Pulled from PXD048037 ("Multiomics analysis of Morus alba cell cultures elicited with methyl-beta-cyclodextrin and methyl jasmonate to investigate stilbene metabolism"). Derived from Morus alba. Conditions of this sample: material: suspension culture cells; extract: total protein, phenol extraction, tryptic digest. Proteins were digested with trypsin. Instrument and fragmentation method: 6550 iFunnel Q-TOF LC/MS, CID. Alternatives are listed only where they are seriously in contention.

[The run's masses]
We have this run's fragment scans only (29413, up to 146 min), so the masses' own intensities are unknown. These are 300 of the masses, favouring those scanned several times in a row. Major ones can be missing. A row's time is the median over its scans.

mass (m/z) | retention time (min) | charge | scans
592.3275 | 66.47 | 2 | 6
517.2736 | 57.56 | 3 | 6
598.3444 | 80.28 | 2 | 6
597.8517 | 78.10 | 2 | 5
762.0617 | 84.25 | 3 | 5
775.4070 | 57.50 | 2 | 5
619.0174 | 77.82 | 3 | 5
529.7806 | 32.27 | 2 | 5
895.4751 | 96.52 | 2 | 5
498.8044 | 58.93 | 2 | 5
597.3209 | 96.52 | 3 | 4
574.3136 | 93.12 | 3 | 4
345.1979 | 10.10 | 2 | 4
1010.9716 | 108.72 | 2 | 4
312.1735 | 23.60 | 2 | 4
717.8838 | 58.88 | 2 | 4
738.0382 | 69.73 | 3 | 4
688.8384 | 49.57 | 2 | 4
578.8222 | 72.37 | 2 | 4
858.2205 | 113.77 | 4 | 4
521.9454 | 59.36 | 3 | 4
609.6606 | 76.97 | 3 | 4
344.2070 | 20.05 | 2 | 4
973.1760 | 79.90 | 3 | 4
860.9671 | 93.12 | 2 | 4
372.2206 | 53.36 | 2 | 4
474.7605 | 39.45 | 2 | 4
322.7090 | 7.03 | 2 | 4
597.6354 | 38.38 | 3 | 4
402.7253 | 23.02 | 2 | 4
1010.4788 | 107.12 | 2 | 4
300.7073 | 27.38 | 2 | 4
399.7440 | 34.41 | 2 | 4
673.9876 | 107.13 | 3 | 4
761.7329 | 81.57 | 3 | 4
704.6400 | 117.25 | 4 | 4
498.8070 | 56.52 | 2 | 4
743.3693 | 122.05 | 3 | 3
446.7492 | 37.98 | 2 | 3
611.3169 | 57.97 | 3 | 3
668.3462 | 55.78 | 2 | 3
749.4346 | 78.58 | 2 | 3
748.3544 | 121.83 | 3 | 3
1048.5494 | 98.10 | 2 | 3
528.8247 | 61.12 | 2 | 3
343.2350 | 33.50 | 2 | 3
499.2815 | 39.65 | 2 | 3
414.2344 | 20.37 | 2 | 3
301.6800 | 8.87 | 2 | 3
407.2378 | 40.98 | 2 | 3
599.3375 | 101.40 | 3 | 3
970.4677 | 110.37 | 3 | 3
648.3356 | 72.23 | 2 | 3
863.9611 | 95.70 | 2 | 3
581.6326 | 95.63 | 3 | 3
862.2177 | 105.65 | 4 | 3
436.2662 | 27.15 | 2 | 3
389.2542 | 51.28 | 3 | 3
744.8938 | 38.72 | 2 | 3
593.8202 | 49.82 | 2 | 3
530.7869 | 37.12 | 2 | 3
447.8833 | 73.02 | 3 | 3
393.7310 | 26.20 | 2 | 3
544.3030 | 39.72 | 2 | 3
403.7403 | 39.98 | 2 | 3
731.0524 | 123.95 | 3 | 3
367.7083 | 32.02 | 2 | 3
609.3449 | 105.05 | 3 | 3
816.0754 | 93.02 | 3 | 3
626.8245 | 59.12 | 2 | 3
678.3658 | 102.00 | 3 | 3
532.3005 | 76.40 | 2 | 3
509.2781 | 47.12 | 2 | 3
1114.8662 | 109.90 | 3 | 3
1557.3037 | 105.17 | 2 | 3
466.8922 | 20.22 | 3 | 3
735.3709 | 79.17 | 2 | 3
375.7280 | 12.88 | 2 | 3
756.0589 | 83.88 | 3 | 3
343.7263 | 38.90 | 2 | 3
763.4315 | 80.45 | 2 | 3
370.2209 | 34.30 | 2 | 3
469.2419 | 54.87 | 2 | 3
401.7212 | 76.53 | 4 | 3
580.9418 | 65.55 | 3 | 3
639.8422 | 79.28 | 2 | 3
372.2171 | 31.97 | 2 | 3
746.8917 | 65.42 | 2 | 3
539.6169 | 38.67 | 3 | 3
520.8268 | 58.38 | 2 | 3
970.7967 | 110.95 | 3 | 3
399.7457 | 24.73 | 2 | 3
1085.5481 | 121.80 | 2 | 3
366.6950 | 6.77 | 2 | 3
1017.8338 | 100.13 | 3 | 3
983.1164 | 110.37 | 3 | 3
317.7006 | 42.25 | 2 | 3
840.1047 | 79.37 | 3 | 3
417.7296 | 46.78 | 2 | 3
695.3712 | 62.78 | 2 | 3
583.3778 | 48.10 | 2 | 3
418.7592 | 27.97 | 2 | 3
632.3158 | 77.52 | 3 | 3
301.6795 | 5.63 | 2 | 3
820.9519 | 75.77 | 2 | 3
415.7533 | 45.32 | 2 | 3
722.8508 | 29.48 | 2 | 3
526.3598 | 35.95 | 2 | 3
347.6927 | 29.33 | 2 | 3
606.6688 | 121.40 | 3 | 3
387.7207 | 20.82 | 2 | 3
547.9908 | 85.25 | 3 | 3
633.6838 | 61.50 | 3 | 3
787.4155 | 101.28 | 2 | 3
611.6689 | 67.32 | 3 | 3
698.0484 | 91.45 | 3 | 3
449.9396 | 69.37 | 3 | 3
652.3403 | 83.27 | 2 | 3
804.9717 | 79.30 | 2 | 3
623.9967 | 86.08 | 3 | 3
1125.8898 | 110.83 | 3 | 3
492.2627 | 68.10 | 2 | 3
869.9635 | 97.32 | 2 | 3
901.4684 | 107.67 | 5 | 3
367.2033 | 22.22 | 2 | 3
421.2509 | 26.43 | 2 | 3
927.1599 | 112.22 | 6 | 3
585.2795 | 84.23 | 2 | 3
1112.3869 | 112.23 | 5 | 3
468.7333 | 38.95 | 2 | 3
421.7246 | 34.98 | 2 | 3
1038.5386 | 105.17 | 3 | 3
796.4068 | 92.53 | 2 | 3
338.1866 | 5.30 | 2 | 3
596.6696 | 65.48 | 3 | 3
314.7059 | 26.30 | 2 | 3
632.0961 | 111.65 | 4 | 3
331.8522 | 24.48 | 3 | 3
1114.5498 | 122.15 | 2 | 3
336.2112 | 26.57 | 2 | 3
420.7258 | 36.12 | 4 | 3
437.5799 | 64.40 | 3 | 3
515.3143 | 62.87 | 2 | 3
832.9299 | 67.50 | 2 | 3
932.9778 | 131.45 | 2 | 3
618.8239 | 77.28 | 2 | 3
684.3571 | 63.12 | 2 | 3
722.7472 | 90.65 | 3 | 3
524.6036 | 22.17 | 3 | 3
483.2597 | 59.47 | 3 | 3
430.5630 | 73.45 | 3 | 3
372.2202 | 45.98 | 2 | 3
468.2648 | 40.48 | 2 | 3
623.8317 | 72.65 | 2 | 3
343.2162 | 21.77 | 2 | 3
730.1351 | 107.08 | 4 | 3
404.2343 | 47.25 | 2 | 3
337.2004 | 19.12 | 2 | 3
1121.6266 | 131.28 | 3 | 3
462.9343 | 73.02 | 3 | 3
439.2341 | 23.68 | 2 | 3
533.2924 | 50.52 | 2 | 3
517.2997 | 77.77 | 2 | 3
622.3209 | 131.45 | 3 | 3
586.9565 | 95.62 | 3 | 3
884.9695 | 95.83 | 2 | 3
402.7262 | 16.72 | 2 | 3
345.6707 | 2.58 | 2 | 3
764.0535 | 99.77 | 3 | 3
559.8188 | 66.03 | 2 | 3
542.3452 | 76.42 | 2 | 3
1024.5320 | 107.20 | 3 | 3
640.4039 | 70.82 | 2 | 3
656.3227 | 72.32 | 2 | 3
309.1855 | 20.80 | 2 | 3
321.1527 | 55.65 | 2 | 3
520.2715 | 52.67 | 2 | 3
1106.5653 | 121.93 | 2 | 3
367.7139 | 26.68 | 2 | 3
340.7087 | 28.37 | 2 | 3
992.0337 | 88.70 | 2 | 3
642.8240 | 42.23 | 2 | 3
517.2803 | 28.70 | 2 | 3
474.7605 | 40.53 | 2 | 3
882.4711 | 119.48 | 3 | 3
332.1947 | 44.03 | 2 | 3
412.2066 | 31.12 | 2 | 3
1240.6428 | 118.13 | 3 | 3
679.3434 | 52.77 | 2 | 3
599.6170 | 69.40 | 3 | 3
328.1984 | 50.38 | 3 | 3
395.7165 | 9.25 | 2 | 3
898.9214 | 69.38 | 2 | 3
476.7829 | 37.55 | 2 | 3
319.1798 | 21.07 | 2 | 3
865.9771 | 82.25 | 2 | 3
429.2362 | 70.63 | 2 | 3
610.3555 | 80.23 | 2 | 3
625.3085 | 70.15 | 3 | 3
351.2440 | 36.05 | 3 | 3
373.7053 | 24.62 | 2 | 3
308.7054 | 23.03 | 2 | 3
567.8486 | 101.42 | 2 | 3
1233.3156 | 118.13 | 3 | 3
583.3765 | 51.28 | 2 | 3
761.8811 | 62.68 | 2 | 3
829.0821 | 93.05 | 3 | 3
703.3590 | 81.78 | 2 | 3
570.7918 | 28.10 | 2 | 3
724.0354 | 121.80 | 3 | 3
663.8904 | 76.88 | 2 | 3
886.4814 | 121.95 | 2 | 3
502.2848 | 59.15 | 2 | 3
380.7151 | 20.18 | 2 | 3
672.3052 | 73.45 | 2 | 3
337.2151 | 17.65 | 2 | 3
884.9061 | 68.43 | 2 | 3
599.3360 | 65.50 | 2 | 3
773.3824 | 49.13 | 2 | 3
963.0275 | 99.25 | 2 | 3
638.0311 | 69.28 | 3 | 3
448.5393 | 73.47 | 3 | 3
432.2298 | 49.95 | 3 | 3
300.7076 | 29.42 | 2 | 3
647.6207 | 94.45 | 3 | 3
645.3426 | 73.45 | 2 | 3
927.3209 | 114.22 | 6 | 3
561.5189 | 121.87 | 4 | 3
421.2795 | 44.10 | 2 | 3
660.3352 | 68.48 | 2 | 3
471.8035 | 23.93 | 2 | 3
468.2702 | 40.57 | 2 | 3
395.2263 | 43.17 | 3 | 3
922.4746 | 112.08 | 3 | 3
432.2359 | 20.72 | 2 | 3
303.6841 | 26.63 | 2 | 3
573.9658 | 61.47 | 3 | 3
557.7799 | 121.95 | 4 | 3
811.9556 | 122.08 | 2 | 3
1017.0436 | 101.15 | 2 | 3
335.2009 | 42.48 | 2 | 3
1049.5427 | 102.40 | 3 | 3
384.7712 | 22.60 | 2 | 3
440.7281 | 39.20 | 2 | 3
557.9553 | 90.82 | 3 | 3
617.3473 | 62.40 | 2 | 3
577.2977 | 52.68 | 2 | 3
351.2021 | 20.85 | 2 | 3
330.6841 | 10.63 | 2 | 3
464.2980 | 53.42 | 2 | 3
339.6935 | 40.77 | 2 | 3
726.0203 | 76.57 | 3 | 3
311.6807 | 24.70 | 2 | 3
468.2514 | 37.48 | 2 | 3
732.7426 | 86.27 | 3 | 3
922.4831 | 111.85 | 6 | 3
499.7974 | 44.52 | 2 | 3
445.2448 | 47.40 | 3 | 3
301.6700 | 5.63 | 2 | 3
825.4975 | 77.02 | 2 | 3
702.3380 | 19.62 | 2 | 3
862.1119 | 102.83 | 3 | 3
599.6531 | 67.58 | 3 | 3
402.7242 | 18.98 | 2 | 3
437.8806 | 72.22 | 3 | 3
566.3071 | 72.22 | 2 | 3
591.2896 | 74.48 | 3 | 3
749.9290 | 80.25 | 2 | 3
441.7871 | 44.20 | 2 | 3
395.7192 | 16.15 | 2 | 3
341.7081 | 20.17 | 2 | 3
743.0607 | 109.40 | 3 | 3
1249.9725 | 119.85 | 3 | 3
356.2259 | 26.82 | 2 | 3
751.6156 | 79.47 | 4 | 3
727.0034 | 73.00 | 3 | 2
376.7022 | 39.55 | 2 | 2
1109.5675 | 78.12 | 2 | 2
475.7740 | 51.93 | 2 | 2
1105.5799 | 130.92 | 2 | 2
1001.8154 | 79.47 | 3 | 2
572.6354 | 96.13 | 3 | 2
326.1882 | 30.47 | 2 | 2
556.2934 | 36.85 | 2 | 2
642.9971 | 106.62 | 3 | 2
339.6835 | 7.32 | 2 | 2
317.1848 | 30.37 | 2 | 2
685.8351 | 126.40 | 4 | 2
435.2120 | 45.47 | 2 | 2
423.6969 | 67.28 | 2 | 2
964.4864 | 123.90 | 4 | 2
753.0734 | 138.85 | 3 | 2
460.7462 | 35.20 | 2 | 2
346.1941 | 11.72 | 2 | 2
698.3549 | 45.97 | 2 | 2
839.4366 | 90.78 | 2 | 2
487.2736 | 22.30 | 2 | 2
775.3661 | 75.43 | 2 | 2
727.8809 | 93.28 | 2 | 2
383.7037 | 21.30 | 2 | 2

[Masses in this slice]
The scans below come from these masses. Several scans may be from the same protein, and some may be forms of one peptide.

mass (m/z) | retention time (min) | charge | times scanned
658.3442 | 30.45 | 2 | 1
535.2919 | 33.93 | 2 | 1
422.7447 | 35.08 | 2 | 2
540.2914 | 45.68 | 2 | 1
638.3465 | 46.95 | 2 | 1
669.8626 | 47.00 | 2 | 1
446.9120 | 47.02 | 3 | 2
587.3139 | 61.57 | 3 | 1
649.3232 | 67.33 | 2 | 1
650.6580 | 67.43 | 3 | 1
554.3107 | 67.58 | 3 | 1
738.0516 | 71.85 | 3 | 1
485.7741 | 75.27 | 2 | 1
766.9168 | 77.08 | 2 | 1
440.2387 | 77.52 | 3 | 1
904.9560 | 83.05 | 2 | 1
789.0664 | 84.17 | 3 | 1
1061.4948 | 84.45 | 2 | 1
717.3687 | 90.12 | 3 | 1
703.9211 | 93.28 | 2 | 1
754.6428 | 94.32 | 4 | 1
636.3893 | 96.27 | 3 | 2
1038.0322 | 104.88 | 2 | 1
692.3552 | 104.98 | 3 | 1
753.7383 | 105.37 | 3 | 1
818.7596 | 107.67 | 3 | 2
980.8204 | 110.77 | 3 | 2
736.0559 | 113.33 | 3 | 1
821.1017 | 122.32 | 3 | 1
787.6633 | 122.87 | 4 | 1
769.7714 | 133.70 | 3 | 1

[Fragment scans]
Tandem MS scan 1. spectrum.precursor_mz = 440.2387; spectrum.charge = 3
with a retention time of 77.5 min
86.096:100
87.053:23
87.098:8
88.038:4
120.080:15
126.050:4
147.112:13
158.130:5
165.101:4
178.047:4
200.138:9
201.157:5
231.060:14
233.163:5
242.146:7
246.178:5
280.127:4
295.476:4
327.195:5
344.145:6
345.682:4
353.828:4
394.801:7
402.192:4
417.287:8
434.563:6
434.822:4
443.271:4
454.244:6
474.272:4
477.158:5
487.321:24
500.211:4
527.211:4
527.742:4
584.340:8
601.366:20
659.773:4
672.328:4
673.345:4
Possible identities:
#1 DDLFNINAGIVK | firm
From: Malate dehydrogenase (L484_018688, W9S9W9, Morus notabilis)
Fragment ions:
ion	m/z
y1 +K	147.11
y2 +V	246.18
y5 +AGI	487.32
y6 +N	601.37
b2 +DD	231.06
b3 +L	344.15
y6-17	584.34
a1	88.04
prec-17^3	434.56
immonium L/I	86.10
immonium N	87.05
immonium F	120.08
immonium L/I iso1	87.10

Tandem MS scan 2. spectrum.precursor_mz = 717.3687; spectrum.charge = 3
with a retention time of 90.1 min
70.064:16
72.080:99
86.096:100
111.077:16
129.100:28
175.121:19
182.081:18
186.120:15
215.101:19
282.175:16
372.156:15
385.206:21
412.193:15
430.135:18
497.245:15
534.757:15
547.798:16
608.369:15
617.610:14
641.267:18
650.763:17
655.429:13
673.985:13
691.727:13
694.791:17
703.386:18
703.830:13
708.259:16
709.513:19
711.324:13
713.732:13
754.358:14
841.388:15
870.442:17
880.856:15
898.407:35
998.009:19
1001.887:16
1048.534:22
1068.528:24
Possible identities:
#1 LGK(+43.01)NGVEEVLGLGSLSDYEK | tentative
From: Malate dehydrogenase (L484_018688, W9S9W9, Morus notabilis), if the peptide is right
Fragment ions:
ion	m/z
y5	641.27
y6 +L	754.36
y7 +S	841.39
y8 +G	898.41
y10 +GL	1068.53
y10^2	534.76
b8	870.44
y1-18	129.10
y7-18^2	412.19
y9-18^2	497.25
immonium V	72.08
immonium L/I	86.10

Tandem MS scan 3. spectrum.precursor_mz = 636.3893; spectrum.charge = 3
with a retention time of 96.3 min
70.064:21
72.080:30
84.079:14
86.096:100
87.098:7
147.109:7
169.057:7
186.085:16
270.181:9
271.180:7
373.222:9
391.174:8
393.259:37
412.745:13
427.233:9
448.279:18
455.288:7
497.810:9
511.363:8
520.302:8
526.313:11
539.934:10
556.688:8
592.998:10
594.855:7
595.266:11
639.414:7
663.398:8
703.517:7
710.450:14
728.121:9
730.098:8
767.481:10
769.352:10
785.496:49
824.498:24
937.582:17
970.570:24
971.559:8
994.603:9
Possible identities:
#1 KVAVLGAAGGIGQPLALLMK | good
From: Malate dehydrogenase (L484_018688, W9S9W9, Morus notabilis)
Fragment ions:
ion	m/z
y7	785.50
y7^2	393.26
y9 +GQ	970.57
b5	511.36
b7 +GA	639.41
b8 +A	710.45
b9 +G	767.48
b10 +G	824.50
b10^2	412.75
b11 +I	937.58
b12 +G	994.60
b12^2	497.81
internal-VAV	270.18
immonium P	70.06
immonium V	72.08
immonium K-17	84.08
immonium L/I	86.10
immonium L/I iso1	87.10

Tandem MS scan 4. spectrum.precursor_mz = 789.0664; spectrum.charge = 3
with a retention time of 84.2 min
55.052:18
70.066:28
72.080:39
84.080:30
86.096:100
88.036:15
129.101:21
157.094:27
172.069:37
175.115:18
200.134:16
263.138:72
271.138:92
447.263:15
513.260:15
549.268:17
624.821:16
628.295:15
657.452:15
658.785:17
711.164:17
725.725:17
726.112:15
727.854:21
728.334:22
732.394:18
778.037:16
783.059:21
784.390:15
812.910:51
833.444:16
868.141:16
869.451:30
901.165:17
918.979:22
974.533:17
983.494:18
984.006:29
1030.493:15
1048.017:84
Possible identities:
#1 NGVEEVLGLGSLSDYEKEGLEK | good
From: Malate dehydrogenase (L484_018688, W9S9W9, Morus notabilis)
Fragment ions:
ion	m/z
y13^2	727.85
y14^2 +L	784.39
y15^2 +G	812.91
y16^2 +L	869.45
y17^2 +V	918.98
y18^2 +E	983.49
y19^2 +E	1048.02
b2 +NG	172.07
b3 +V	271.14
b6 +EEV	628.30
y1-18	129.10
prec-18^3	783.06
internal-GV	157.09
immonium V	72.08
immonium K-17	84.08
immonium L/I	86.10

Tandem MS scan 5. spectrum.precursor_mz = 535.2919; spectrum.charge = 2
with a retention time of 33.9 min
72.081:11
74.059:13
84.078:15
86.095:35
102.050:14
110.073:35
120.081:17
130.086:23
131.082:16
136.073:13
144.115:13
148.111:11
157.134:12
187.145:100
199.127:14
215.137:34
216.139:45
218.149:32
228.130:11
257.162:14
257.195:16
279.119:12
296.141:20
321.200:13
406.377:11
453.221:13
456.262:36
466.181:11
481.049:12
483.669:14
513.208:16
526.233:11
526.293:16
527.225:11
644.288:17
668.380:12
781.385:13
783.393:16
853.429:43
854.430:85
Possible identities:
#1 SAHLAAMGIAK | good
From: fructokinase (L484_002798, W9SXQ4, Morus notabilis)
Fragment ions:
ion	m/z
y2 +AK	218.15
y9^2	456.26
b3 +SAH	296.14
y1-17	130.09
a2	131.08
prec-18^2	526.29
immonium L/I	86.10
immonium H	110.07

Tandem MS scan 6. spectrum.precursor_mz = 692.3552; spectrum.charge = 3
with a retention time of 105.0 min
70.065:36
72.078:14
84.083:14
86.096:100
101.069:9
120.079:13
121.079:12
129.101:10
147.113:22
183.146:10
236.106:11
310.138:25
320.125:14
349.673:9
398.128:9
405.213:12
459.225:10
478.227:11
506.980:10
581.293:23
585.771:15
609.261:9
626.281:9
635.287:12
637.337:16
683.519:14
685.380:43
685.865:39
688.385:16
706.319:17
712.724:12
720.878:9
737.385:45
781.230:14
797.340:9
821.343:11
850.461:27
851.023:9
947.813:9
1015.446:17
Possible identities:
#1 FDGIAMAPPDPILGVSEAFK | good
From: Aspartate aminotransferase (L484_014455, W9QJN2, Morus notabilis)
Fragment ions:
ion	m/z
y1 +K	147.11
y5	581.29
y7 +GV	737.39
y8 +L	850.46
y13^2	685.38
y14^2 +A	720.88
b3 +FDG	320.13
b6 +IAM	635.29
b7 +A	706.32
b10 +PPD	1015.45
y1-18	129.10
internal-PPD	310.14
immonium P	70.07
immonium V	72.08
immonium L/I	86.10
immonium F	120.08

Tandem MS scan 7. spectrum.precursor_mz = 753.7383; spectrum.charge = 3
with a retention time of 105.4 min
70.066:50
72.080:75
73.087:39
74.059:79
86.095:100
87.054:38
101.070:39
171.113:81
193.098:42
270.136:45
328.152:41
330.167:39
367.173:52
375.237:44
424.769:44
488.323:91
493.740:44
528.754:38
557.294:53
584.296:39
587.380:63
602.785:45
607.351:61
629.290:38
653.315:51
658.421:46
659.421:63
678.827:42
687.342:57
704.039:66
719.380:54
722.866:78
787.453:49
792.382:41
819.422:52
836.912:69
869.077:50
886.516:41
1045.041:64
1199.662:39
Possible identities: unidentified

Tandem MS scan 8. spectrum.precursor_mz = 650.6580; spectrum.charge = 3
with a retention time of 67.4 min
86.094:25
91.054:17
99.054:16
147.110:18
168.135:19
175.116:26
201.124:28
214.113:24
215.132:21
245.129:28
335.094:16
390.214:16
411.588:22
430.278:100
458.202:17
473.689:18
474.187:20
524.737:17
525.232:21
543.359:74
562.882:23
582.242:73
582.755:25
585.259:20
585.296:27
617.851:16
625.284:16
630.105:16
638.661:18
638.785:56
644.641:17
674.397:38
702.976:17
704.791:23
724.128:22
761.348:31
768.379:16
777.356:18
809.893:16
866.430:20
Possible identities:
#1 FAHRDEEYDLMLGVVR | good
From: Gamma carbonic anhydrase 1 (L484_026755, W9SCY1, Morus notabilis)
Fragment ions:
ion	m/z
y1 +R	175.12
y4 +GVV	430.28
y5 +L	543.36
y6 +M	674.40
y14^2	866.43
b8^2	524.74
b9^2 +D	582.24
b10^2 +L	638.79
prec-18^3	644.64
immonium L/I	86.09

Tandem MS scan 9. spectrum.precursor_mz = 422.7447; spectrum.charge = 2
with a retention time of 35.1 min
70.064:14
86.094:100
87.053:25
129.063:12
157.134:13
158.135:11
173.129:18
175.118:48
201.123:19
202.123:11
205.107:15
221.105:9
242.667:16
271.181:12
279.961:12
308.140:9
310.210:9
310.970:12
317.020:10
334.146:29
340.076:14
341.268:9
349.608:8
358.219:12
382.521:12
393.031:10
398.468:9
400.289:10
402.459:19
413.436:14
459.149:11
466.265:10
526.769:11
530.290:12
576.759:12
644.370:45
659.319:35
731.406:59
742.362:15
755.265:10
Possible identities:
#1 ISNEILR | good
From: Arf-GAP domain-containing protein (L484_004147, W9QF08, Morus notabilis)
Fragment ions:
ion	m/z
y1 +R	175.12
y5	644.37
y6 +S	731.41
b2 +IS	201.12
y2-17	271.18
a2	173.13
immonium L/I	86.09

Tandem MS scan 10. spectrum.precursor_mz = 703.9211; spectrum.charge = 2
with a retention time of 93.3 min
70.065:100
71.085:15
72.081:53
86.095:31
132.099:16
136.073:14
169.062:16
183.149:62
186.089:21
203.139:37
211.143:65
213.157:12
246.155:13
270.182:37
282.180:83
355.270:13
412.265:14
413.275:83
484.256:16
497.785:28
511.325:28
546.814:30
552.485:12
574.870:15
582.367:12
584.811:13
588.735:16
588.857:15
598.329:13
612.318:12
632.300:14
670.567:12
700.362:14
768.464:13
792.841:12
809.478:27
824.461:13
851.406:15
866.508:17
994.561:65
Possible identities:
#1 VAVLGAAGGIGQPLAL | firm
From: Malate dehydrogenase (L484_018688, W9S9W9, Morus notabilis)
Fragment ions:
ion	m/z
y1 +L	132.10
y2 +A	203.14
y4 +PL	413.28
y8	768.46
b3 +VAV	270.18
b6 +LGA	511.33
b7 +A	582.37
b10 +GGI	809.48
b11 +G	866.51
b12 +Q	994.56
internal-PL-28	183.15
internal-GQ	186.09
internal-PL	211.14
internal-PLA	282.18
immonium P	70.07
immonium V	72.08
immonium L/I	86.10

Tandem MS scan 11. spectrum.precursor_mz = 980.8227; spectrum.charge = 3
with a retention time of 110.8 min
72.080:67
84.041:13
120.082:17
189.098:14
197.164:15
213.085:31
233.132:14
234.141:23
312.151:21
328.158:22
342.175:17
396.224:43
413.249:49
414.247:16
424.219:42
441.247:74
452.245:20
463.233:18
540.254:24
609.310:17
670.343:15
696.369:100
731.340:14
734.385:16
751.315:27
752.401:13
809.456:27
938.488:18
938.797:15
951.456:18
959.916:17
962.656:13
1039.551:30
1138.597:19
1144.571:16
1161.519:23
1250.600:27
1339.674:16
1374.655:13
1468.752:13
Possible identities:
#1 GLNGVPDVVEC(+57.02)SFVQSNVTELPFFASK | firm
From: Malate dehydrogenase (L484_018688, W9S9W9, Morus notabilis)
Fragment ions:
ion	m/z
y2 +SK	234.14
y4 +FA	452.25
y6 +PF	696.37
y7 +L	809.46
y8 +E	938.49
y9 +T	1039.55
y10 +V	1138.60
y12 +SN	1339.67
y12^2	670.34
y13^2 +Q	734.39
y20^2	1144.57
y22^2 +PD	1250.60
b4	342.18
b5 +V	441.25
b8 +PDV	752.40
b13	1374.66
y7-18^2	396.22
b5-17	424.22
a5	413.25
internal-PD	213.09
internal-PFFA	463.23
immonium V	72.08
immonium F	120.08

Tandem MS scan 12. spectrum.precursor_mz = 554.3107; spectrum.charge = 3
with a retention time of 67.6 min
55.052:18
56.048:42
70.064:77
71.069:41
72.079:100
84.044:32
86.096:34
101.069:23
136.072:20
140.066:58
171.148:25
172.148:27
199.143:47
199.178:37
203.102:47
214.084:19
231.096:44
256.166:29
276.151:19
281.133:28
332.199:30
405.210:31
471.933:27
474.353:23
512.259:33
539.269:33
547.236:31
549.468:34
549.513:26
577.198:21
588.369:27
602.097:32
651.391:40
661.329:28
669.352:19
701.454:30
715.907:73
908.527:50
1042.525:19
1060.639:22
Possible identities:
#1 TEELQPYVLDVVKK | good
From: Aspartate aminotransferase (L484_014455, W9QJN2, Morus notabilis)
Fragment ions:
ion	m/z
y5	588.37
y6 +L	701.45
y9 +PYV	1060.64
y11^2 +LQ	651.39
y12^2 +E	715.91
b2 +TE	231.10
a2	203.10
immonium P	70.06
immonium V	72.08
immonium E-18	84.04
immonium L/I	86.10

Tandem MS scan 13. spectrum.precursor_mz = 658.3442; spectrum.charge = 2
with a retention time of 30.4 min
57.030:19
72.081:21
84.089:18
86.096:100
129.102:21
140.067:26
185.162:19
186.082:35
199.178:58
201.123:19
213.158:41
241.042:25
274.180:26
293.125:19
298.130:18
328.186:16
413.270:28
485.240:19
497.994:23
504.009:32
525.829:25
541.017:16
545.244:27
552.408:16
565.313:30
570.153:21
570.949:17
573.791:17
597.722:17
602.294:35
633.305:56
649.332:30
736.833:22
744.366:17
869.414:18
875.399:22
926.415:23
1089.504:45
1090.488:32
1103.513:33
Possible identities:
#1 IVDINQPQTC(+57.02)K | good
From: K(+) efflux antiporter 5 (L484_012961, W9SQL2, Morus notabilis)
Fragment ions:
ion	m/z
y5	633.31
y7 +NQ	875.40
y9 +DI	1103.51
b2 +IV	213.16
b3 +D	328.19
y1-18	129.10
a2	185.16
prec-18^2	649.33
immonium V	72.08
immonium L/I	86.10

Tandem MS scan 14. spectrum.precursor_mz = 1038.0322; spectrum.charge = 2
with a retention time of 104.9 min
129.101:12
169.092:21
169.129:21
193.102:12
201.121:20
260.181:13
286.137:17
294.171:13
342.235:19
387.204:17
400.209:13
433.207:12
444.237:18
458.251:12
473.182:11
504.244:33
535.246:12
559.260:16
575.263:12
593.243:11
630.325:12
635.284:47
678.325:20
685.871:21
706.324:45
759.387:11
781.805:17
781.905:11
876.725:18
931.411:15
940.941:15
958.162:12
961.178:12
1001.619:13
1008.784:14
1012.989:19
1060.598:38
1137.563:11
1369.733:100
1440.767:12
Possible identities:
#1 FDGIAMAPPDPILGVSEAFK | good
From: Aspartate aminotransferase (L484_014455, W9QJN2, Morus notabilis)
Fragment ions:
ion	m/z
y10	1060.60
y13 +PPD	1369.73
y14 +A	1440.77
b4	433.21
b5 +A	504.24
b6 +M	635.28
b7 +A	706.32
y1-18	129.10
a7	678.33
internal-DGI	286.14
internal-IAMA	387.20

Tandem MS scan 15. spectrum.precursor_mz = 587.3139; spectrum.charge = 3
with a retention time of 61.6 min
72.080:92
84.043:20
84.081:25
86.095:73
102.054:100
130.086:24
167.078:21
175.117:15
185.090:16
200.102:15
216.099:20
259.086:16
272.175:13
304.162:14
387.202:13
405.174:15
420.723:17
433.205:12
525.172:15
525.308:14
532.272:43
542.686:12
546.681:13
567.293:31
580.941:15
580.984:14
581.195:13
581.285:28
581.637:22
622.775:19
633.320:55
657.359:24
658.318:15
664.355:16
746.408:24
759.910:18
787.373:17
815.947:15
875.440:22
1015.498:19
Possible identities:
#1 VAK(+43.01)TVDVEELTVEER | fair
#2 (+43.01)-VAKTVDVEELTVEER | speculative
These differ only in where the modification sits.
From: 14-3-3 protein 4 (L484_008661, W9RXJ7, Morus notabilis)
Fragment ions (top candidate):
ion	m/z
y1 +R	175.12
y2 +E	304.16
y3 +E	433.21
y4 +V	532.27
y5 +T	633.32
y6 +L	746.41
y7 +E	875.44
b6	657.36
b12^2	664.36
b5-17	525.31
prec-17^3	581.64
immonium V	72.08
immonium E-18	84.04
immonium L/I	86.10
immonium E	102.05

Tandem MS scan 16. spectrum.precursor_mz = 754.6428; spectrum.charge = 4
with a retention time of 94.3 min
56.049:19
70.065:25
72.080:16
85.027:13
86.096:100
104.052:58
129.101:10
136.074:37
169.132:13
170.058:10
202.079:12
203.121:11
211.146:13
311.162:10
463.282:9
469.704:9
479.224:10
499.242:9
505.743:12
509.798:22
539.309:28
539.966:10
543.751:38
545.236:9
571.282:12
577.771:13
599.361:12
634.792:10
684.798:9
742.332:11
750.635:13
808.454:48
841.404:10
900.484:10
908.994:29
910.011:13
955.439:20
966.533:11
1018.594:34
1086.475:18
Possible identities:
#1 YC(+57.02)PHALVNMISNPVNSTVPIASEVFKK | good
From: Malate dehydrogenase (L484_018688, W9S9W9, Morus notabilis)
Fragment ions:
ion	m/z
y7	808.45
y9 +PI	1018.59
y9^2	509.80
y15^3	539.31
y17^2 +SN	908.99
b6	742.33
b7 +V	841.40
b8 +N	955.44
b9 +M	1086.48
b9^2	543.75
y1-18	129.10
y17-17^2	900.48
b8-17^2	469.70
b11-18^2	634.79
internal-PI	211.15
immonium P	70.07
immonium V	72.08
immonium L/I	86.10
immonium M	104.05
immonium Y	136.07

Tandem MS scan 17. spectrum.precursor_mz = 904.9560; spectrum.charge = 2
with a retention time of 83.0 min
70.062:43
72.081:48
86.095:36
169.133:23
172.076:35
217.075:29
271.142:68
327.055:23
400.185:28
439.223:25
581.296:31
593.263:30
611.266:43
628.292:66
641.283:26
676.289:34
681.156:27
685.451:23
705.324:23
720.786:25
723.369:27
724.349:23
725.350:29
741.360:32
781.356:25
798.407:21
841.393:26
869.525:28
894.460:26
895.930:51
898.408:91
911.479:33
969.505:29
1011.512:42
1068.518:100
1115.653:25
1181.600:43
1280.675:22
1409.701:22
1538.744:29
Possible identities:
#1 NGVEEVLGLGSLSDYEK | firm
From: Malate dehydrogenase (L484_018688, W9S9W9, Morus notabilis)
Fragment ions:
ion	m/z
y3 +YEK	439.22
y5 +SD	641.28
y7 +SL	841.39
y8 +G	898.41
y9 +L	1011.51
y10 +G	1068.52
y11 +L	1181.60
y12 +V	1280.68
y13 +E	1409.70
y14 +E	1538.74
b3 +NGV	271.14
b4 +E	400.19
b6 +EV	628.29
b8 +LG	798.41
b9 +L	911.48
b6-17	611.27
b7-18	723.37
b7-17	724.35
b9-17	894.46
prec-18^2	895.93
immonium V	72.08
immonium L/I	86.10

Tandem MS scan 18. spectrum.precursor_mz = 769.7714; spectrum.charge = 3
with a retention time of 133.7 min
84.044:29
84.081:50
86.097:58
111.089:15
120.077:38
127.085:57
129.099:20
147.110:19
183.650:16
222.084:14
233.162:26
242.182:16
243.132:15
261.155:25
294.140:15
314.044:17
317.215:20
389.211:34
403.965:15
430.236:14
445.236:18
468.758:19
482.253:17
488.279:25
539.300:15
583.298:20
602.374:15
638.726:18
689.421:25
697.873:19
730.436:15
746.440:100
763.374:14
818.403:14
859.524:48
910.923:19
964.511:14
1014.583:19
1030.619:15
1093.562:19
Possible identities:
#1 LFQVEYAIEAIK(+43.01)LGSTAIGLK | good
From: Proteasome subunit alpha type (L484_024735, W9RD00, Morus notabilis)
Fragment ions:
ion	m/z
y1 +K	147.11
y3 +GL	317.22
y6 +TAI	602.37
y7 +S	689.42
y8 +G	746.44
y9 +L	859.52
y10 +K(+43.01)	1030.62
b2 +LF	261.16
b3 +Q	389.21
b4 +V	488.28
b8	964.51
b9 +E	1093.56
b6-17	763.37
a2	233.16
internal-IE	243.13
immonium E-18	84.04
immonium K-17	84.08
immonium L/I	86.10
immonium F	120.08

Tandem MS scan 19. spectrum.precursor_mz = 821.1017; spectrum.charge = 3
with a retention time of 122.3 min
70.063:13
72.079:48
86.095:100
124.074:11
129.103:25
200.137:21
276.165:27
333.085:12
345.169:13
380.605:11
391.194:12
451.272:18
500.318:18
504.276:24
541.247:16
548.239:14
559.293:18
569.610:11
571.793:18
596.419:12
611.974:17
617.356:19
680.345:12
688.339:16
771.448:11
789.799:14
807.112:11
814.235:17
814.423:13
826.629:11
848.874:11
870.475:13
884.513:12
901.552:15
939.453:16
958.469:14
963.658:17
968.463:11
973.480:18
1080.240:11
Possible identities:
#1 SKIETELSNIC(+57.02)DGILK(+43.01)LLDTR | tentative
From: a variant or close relative of 14-3-3 protein 4 (L484_008661, W9RXJ7, Morus notabilis), if the peptide is right
Fragment ions:
ion	m/z
y2 +TR	276.17
y3 +D	391.19
y4 +L	504.28
y5 +L	617.36
y7 +LK(+43.01)	901.55
y7^2	451.27
b6	688.34
y6-17	771.45
y7-17	884.51
internal-C(+57.02)DG	333.09
immonium L/I	86.10

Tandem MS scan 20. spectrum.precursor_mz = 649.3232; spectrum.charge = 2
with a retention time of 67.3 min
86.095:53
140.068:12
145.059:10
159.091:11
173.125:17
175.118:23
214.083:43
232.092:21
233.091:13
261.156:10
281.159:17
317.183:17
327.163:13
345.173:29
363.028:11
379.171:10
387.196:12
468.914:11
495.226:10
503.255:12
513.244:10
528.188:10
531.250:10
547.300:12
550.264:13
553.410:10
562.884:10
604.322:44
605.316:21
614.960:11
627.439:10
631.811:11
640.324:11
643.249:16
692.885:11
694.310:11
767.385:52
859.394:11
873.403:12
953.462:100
Possible identities:
#1 GSSIWYGC(+57.02)VLR | firm
From: Gamma carbonic anhydrase 1 (L484_026755, W9SCY1, Morus notabilis)
Fragment ions:
ion	m/z
y1 +R	175.12
y4 +C(+57.02)VL	547.30
y5 +G	604.32
y6 +Y	767.39
y7 +W	953.46
b2 +GS	145.06
b3 +S	232.09
b4 +I	345.17
b5 +W	531.25
b6 +Y	694.31
b3-18	214.08
b4-18	327.16
b5-18	513.24
a4	317.18
a5	503.26
prec-18^2	640.32
internal-SIWY	550.26
immonium L/I	86.10
immonium W	159.09

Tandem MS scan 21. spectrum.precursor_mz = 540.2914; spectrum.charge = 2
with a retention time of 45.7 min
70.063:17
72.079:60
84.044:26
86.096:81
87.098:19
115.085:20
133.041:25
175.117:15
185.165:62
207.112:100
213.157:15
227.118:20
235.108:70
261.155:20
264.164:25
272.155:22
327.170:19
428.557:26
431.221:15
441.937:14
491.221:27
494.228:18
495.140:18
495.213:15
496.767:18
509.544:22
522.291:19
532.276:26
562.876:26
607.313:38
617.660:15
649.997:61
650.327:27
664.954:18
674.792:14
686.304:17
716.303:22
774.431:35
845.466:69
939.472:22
Possible identities:
#1 SFADSVVINK | good
From: glycerophosphodiester phosphodiesterase (L484_014011, W9S0F2, Morus notabilis)
Fragment ions:
ion	m/z
y2 +NK	261.16
y7	774.43
y8 +A	845.47
y9^2 +F	496.77
b2 +SF	235.11
a2	207.11
immonium V	72.08
immonium L/I	86.10
immonium L/I iso1	87.10

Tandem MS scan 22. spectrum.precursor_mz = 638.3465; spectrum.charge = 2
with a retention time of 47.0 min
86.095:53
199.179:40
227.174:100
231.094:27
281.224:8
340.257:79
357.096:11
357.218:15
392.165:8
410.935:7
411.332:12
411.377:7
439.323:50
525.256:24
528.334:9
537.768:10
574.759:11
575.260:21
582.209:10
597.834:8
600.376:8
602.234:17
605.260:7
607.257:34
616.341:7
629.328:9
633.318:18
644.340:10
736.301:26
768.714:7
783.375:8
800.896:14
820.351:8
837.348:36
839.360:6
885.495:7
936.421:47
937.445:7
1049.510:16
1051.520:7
Possible identities:
#1 LLIVTEGSAGC(+57.02)R | good
From: fructokinase (L484_002798, W9SXQ4, Morus notabilis)
Fragment ions:
ion	m/z
y3 +GC(+57.02)R	392.17
y6 +GSA	607.26
y7 +E	736.30
y8 +T	837.35
y9 +V	936.42
y10 +I	1049.51
y10^2	525.26
b2 +LL	227.17
b3 +I	340.26
b4 +V	439.32
a2	199.18
a4	411.33
prec-18^2	629.33
internal-TE	231.09
immonium L/I	86.10

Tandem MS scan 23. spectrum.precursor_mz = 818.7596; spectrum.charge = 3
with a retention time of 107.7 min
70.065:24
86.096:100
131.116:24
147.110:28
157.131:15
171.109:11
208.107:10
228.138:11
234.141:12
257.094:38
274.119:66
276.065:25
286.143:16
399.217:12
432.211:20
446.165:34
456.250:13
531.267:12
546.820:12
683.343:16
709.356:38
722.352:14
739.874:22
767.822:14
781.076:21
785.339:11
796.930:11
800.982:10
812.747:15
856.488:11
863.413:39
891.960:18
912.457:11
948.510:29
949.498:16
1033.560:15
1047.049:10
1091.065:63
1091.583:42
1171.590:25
Possible identities:
#1 IC(+57.02)DGILNLLESHLIPSASSAESK | good
From: 14-3-3 protein 4 (L484_008661, W9RXJ7, Morus notabilis)
Fragment ions:
ion	m/z
y1 +K	147.11
y2 +S	234.14
y9	863.41
y9^2	432.21
y17^2	891.96
y18^2 +L	948.51
y20^2 +GI	1033.56
y21^2 +D	1091.07
b2 +IC(+57.02)	274.12
b4 +DG	446.17
b12^2	683.34
b13^2 +L	739.87
prec-18^3	812.75
internal-C(+57.02)D	276.07
immonium P	70.07
immonium L/I	86.10

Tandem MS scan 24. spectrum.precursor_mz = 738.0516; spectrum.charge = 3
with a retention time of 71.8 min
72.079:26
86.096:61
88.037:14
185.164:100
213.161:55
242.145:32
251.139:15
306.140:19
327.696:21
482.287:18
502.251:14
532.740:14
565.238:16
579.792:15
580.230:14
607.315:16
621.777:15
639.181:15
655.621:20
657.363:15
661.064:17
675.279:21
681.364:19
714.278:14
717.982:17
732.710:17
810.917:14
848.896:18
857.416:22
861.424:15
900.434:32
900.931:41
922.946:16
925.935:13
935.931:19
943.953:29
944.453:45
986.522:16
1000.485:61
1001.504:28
Possible identities: no reliable match

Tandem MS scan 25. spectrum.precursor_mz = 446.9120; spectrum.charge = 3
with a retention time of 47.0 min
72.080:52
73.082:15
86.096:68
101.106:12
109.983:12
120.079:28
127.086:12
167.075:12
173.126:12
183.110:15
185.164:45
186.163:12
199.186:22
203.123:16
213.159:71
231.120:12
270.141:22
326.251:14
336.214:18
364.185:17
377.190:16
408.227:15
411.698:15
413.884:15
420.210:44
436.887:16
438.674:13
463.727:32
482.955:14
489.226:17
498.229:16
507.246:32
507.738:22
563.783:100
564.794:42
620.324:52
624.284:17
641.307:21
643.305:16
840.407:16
Possible identities:
#1 VLISSPTWGNHK | firm
From: Aspartate aminotransferase (L484_014455, W9QJN2, Morus notabilis)
Fragment ions:
ion	m/z
y5	641.31
y7^2 +PT	420.21
y8^2 +S	463.73
y9^2 +S	507.25
y10^2 +I	563.78
y11^2 +L	620.32
y11^3	413.88
b2 +VL	213.16
y5-17	624.28
y7-17^2	411.70
a2	185.16
immonium V	72.08
immonium L/I	86.10
immonium K	101.11

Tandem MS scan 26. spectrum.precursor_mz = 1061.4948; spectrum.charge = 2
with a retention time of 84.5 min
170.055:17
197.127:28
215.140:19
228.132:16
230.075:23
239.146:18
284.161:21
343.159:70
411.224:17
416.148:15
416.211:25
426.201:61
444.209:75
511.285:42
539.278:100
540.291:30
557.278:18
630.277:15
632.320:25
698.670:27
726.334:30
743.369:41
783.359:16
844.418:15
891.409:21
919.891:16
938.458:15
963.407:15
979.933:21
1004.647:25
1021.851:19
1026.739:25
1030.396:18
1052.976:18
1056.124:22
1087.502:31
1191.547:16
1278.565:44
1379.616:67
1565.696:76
Possible identities:
#1 DNLTLWTSDITDDAGDEIK | good
From: 14-3-3 protein 4 (L484_008661, W9RXJ7, Morus notabilis)
Fragment ions:
ion	m/z
y6	632.32
y11	1191.55
y12 +S	1278.57
y13 +T	1379.62
y14 +W	1565.70
y14^2	783.36
b2 +DN	230.08
b3 +L	343.16
b4 +T	444.21
b6 +LW	743.37
b7 +T	844.42
y17-17^2	938.46
b4-18	426.20
b5-18	539.28
b6-17	726.33
a4	416.21
prec-17^2	1052.98
internal-LT-18	197.13
internal-LT	215.14
internal-NL	228.13

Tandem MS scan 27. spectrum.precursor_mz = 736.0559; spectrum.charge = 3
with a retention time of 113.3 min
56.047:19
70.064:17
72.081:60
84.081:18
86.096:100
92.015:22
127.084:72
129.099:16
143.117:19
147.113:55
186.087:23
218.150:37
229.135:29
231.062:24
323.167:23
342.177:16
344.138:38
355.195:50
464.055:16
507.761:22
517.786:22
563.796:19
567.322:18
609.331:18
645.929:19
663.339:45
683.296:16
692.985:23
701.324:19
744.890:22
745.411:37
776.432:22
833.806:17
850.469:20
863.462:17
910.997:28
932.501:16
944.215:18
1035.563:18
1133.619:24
Possible identities:
#1 DDLFNINAGIVK(+43.01)SLC(+57.02)TAIAK | tentative
From: Malate dehydrogenase (L484_018688, W9S9W9, Morus notabilis), if the peptide is right
Fragment ions:
ion	m/z
y1 +K	147.11
y2 +A	218.15
y6	663.34
y7 +L	776.43
y8 +S	863.46
y9^2 +K(+43.01)	517.79
y10 +V	1133.62
y10^2	567.32
b2 +DD	231.06
b3 +L	344.14
y6-18^2	323.17
b6-17	701.32
internal-NA	186.09
internal-NIN	342.18
immonium V	72.08
immonium K-17	84.08
immonium L/I	86.10

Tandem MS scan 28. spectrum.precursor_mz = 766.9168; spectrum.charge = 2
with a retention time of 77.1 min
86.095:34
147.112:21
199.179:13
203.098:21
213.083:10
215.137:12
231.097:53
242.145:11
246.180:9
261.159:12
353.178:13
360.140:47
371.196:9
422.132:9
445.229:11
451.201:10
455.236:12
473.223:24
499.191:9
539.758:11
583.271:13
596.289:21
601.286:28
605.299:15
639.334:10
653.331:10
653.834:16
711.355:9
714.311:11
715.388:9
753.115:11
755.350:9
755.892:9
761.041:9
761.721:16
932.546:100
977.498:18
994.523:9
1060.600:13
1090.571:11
Possible identities:
#1 TEELQPYVLDVVK | firm
From: Aspartate aminotransferase (L484_014455, W9QJN2, Morus notabilis)
Fragment ions:
ion	m/z
y1 +K	147.11
y2 +V	246.18
y8	932.55
y9 +Q	1060.60
b2 +TE	231.10
b3 +E	360.14
b4 +L	473.22
b5 +Q	601.29
b2-18	213.08
b5-18	583.27
a4	445.23
immonium L/I	86.10

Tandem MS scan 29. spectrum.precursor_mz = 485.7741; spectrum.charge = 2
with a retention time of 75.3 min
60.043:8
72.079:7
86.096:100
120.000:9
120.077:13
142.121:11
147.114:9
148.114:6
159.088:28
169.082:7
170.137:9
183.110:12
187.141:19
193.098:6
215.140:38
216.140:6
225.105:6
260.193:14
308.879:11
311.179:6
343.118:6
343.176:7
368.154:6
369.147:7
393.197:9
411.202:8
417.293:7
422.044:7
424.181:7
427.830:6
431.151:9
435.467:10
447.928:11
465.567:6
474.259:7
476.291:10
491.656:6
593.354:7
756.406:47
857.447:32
Possible identities:
#1 ITYFWIK | good
From: Mediator of RNA polymerase II transcription subunit 14 (L484_024576, W9RI64, Morus notabilis)
Fragment ions:
ion	m/z
y1 +K	147.11
y2 +I	260.19
y4 +FW	593.35
y5 +Y	756.41
y6 +T	857.45
b2 +IT	215.14
a2	187.14
immonium L/I	86.10

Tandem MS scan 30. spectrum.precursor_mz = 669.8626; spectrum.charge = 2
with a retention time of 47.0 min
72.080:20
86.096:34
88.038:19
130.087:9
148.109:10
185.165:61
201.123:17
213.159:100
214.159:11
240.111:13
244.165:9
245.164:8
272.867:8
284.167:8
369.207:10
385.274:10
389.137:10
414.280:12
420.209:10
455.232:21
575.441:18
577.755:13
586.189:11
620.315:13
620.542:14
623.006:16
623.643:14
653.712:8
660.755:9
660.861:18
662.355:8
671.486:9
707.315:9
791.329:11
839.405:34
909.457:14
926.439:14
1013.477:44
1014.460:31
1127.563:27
Same neutral mass as scan 25, in a different charge state and at about the same time. Recurring here: that scan's b2, y7^2 and y11^2.
Possible identities:
#1 VLISSPTWGNHK | firm
From: Aspartate aminotransferase (L484_014455, W9QJN2, Morus notabilis)
Fragment ions:
ion	m/z
y2 +HK	284.17
y4 +GN	455.23
y7 +PTW	839.41
y7^2	420.21
y8 +S	926.44
y9 +S	1013.48
y11^2 +LI	620.32
b2 +VL	213.16
y1-17	130.09
a2	185.17
prec-18^2	660.86
internal-IS	201.12
immonium V	72.08
immonium L/I	86.10

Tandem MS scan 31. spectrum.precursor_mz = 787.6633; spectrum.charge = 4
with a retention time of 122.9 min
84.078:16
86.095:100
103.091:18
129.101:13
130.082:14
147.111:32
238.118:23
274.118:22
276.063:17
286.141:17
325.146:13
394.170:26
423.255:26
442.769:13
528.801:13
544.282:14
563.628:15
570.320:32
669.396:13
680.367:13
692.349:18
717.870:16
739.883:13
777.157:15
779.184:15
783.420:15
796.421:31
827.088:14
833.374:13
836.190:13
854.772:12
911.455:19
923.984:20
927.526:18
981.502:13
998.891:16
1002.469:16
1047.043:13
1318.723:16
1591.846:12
Possible identities:
#1 IC(+57.02)DGILNLLESHLIPSASSAESK(+43.01)VFYLK | tentative
From: 14-3-3 protein 4 (L484_008661, W9RXJ7, Morus notabilis), if the peptide is right
Fragment ions:
ion	m/z
y1 +K	147.11
y3 +YL	423.26
y4 +F	570.32
y5 +V	669.40
y7 +SK(+43.01)	927.53
b2 +IC(+57.02)	274.12
b13^2	739.88
b14 +I	1591.85
b14^2	796.42
b17^2 +PSA	923.98
b23^3	827.09
y1-18	129.10
prec-17^4	783.42
internal-C(+57.02)D	276.06
immonium L/I	86.10

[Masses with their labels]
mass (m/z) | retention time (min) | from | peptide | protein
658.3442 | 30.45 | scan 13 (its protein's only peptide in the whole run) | IVDINQPQTC(+57.02)K | K(+) efflux antiporter 5 (W9SQL2) (rests on one peptide)
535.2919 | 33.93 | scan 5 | SAHLAAMGIAK | fructokinase (W9SXQ4)
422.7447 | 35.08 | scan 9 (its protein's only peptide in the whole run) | ISNEILR | Arf-GAP domain-containing protein (W9QF08) (rests on one peptide)
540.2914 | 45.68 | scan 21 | SFADSVVINK | glycerophosphodiester phosphodiesterase (W9S0F2)
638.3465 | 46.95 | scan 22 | LLIVTEGSAGC(+57.02)R | fructokinase (W9SXQ4)
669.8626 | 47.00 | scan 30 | VLISSPTWGNHK | Aspartate aminotransferase (W9QJN2)
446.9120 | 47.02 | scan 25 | VLISSPTWGNHK | Aspartate aminotransferase (W9QJN2)
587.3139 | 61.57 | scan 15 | VAK(+43.01)TVDVEELTVEER (site uncertain) | 14-3-3 protein 4 (W9RXJ7)
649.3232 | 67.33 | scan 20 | GSSIWYGC(+57.02)VLR | Gamma carbonic anhydrase 1 (W9SCY1)
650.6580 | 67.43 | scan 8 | FAHRDEEYDLMLGVVR | Gamma carbonic anhydrase 1 (W9SCY1)
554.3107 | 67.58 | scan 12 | TEELQPYVLDVVKK | Aspartate aminotransferase (W9QJN2)
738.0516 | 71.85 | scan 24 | unassigned | -
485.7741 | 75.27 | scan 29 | ITYFWIK | Mediator of RNA polymerase II transcription subunit 14 (W9RI64)
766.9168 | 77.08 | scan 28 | TEELQPYVLDVVK | Aspartate aminotransferase (W9QJN2)
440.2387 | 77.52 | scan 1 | DDLFNINAGIVK | Malate dehydrogenase (W9S9W9)
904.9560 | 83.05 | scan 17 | NGVEEVLGLGSLSDYEK | Malate dehydrogenase (W9S9W9)
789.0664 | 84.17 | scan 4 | NGVEEVLGLGSLSDYEKEGLEK | Malate dehydrogenase (W9S9W9)
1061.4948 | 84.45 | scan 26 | DNLTLWTSDITDDAGDEIK | 14-3-3 protein 4 (W9RXJ7)
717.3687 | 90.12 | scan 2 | LGK(+43.01)NGVEEVLGLGSLSDYEK (only a guess) | Malate dehydrogenase (W9S9W9), if the peptide is right
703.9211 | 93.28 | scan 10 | VAVLGAAGGIGQPLAL | Malate dehydrogenase (W9S9W9)
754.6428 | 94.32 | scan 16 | YC(+57.02)PHALVNMISNPVNSTVPIASEVFKK | Malate dehydrogenase (W9S9W9)
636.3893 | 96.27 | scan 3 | KVAVLGAAGGIGQPLALLMK | Malate dehydrogenase (W9S9W9)
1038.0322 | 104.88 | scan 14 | FDGIAMAPPDPILGVSEAFK | Aspartate aminotransferase (W9QJN2)
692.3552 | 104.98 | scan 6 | FDGIAMAPPDPILGVSEAFK | Aspartate aminotransferase (W9QJN2)
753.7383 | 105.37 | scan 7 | unassigned | -
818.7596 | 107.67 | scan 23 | IC(+57.02)DGILNLLESHLIPSASSAESK | 14-3-3 protein 4 (W9RXJ7)
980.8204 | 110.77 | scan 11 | GLNGVPDVVEC(+57.02)SFVQSNVTELPFFASK | Malate dehydrogenase (W9S9W9)
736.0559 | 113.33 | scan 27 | DDLFNINAGIVK(+43.01)SLC(+57.02)TAIAK (only a guess) | Malate dehydrogenase (W9S9W9), if the peptide is right
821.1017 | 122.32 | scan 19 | SKIETELSNIC(+57.02)DGILK(+43.01)LLDTR (only a guess) | a variant or close relative of 14-3-3 protein 4 (W9RXJ7), if the peptide is right
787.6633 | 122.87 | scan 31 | IC(+57.02)DGILNLLESHLIPSASSAESK(+43.01)VFYLK (only a guess) | 14-3-3 protein 4 (W9RXJ7), if the peptide is right
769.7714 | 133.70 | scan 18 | LFQVEYAIEAIK(+43.01)LGSTAIGLK | Proteasome subunit alpha type (W9RD00)

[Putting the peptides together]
- Scans 1, 3, 4, 10, 11, 16 and 17: 7 peptides of Malate dehydrogenase (L484_018688, W9S9W9, Morus notabilis). These scans cover residues 38-57, 123-134, 143-169, 277-303 and 309-330 of its 349 residues. Scans 2 and 27 may belong here too.
- Scans 5 and 22: 2 peptides of fructokinase (L484_002798, W9SXQ4, Morus notabilis). These scans cover residues 161-171 and 241-252 of its 339 residues.
- Scans 6, 12, 14, 25, 28 and 30: 4 peptides of Aspartate aminotransferase (L484_014455, W9QJN2, Morus notabilis). These scans cover residues 66-85, 102-115 and 203-214 of its 482 residues.
- Scans 8 and 20: 2 peptides of Gamma carbonic anhydrase 1 (L484_026755, W9SCY1, Morus notabilis). These scans cover residues 76-86 and 235-250 of its 271 residues.
- Scans 15, 23 and 26: 3 peptides of 14-3-3 protein 4 (L484_008661, W9RXJ7, Morus notabilis). These scans cover residues 133-147, 201-223 and 331-349 of its 739 residues. Scans 19 and 31 may belong here too.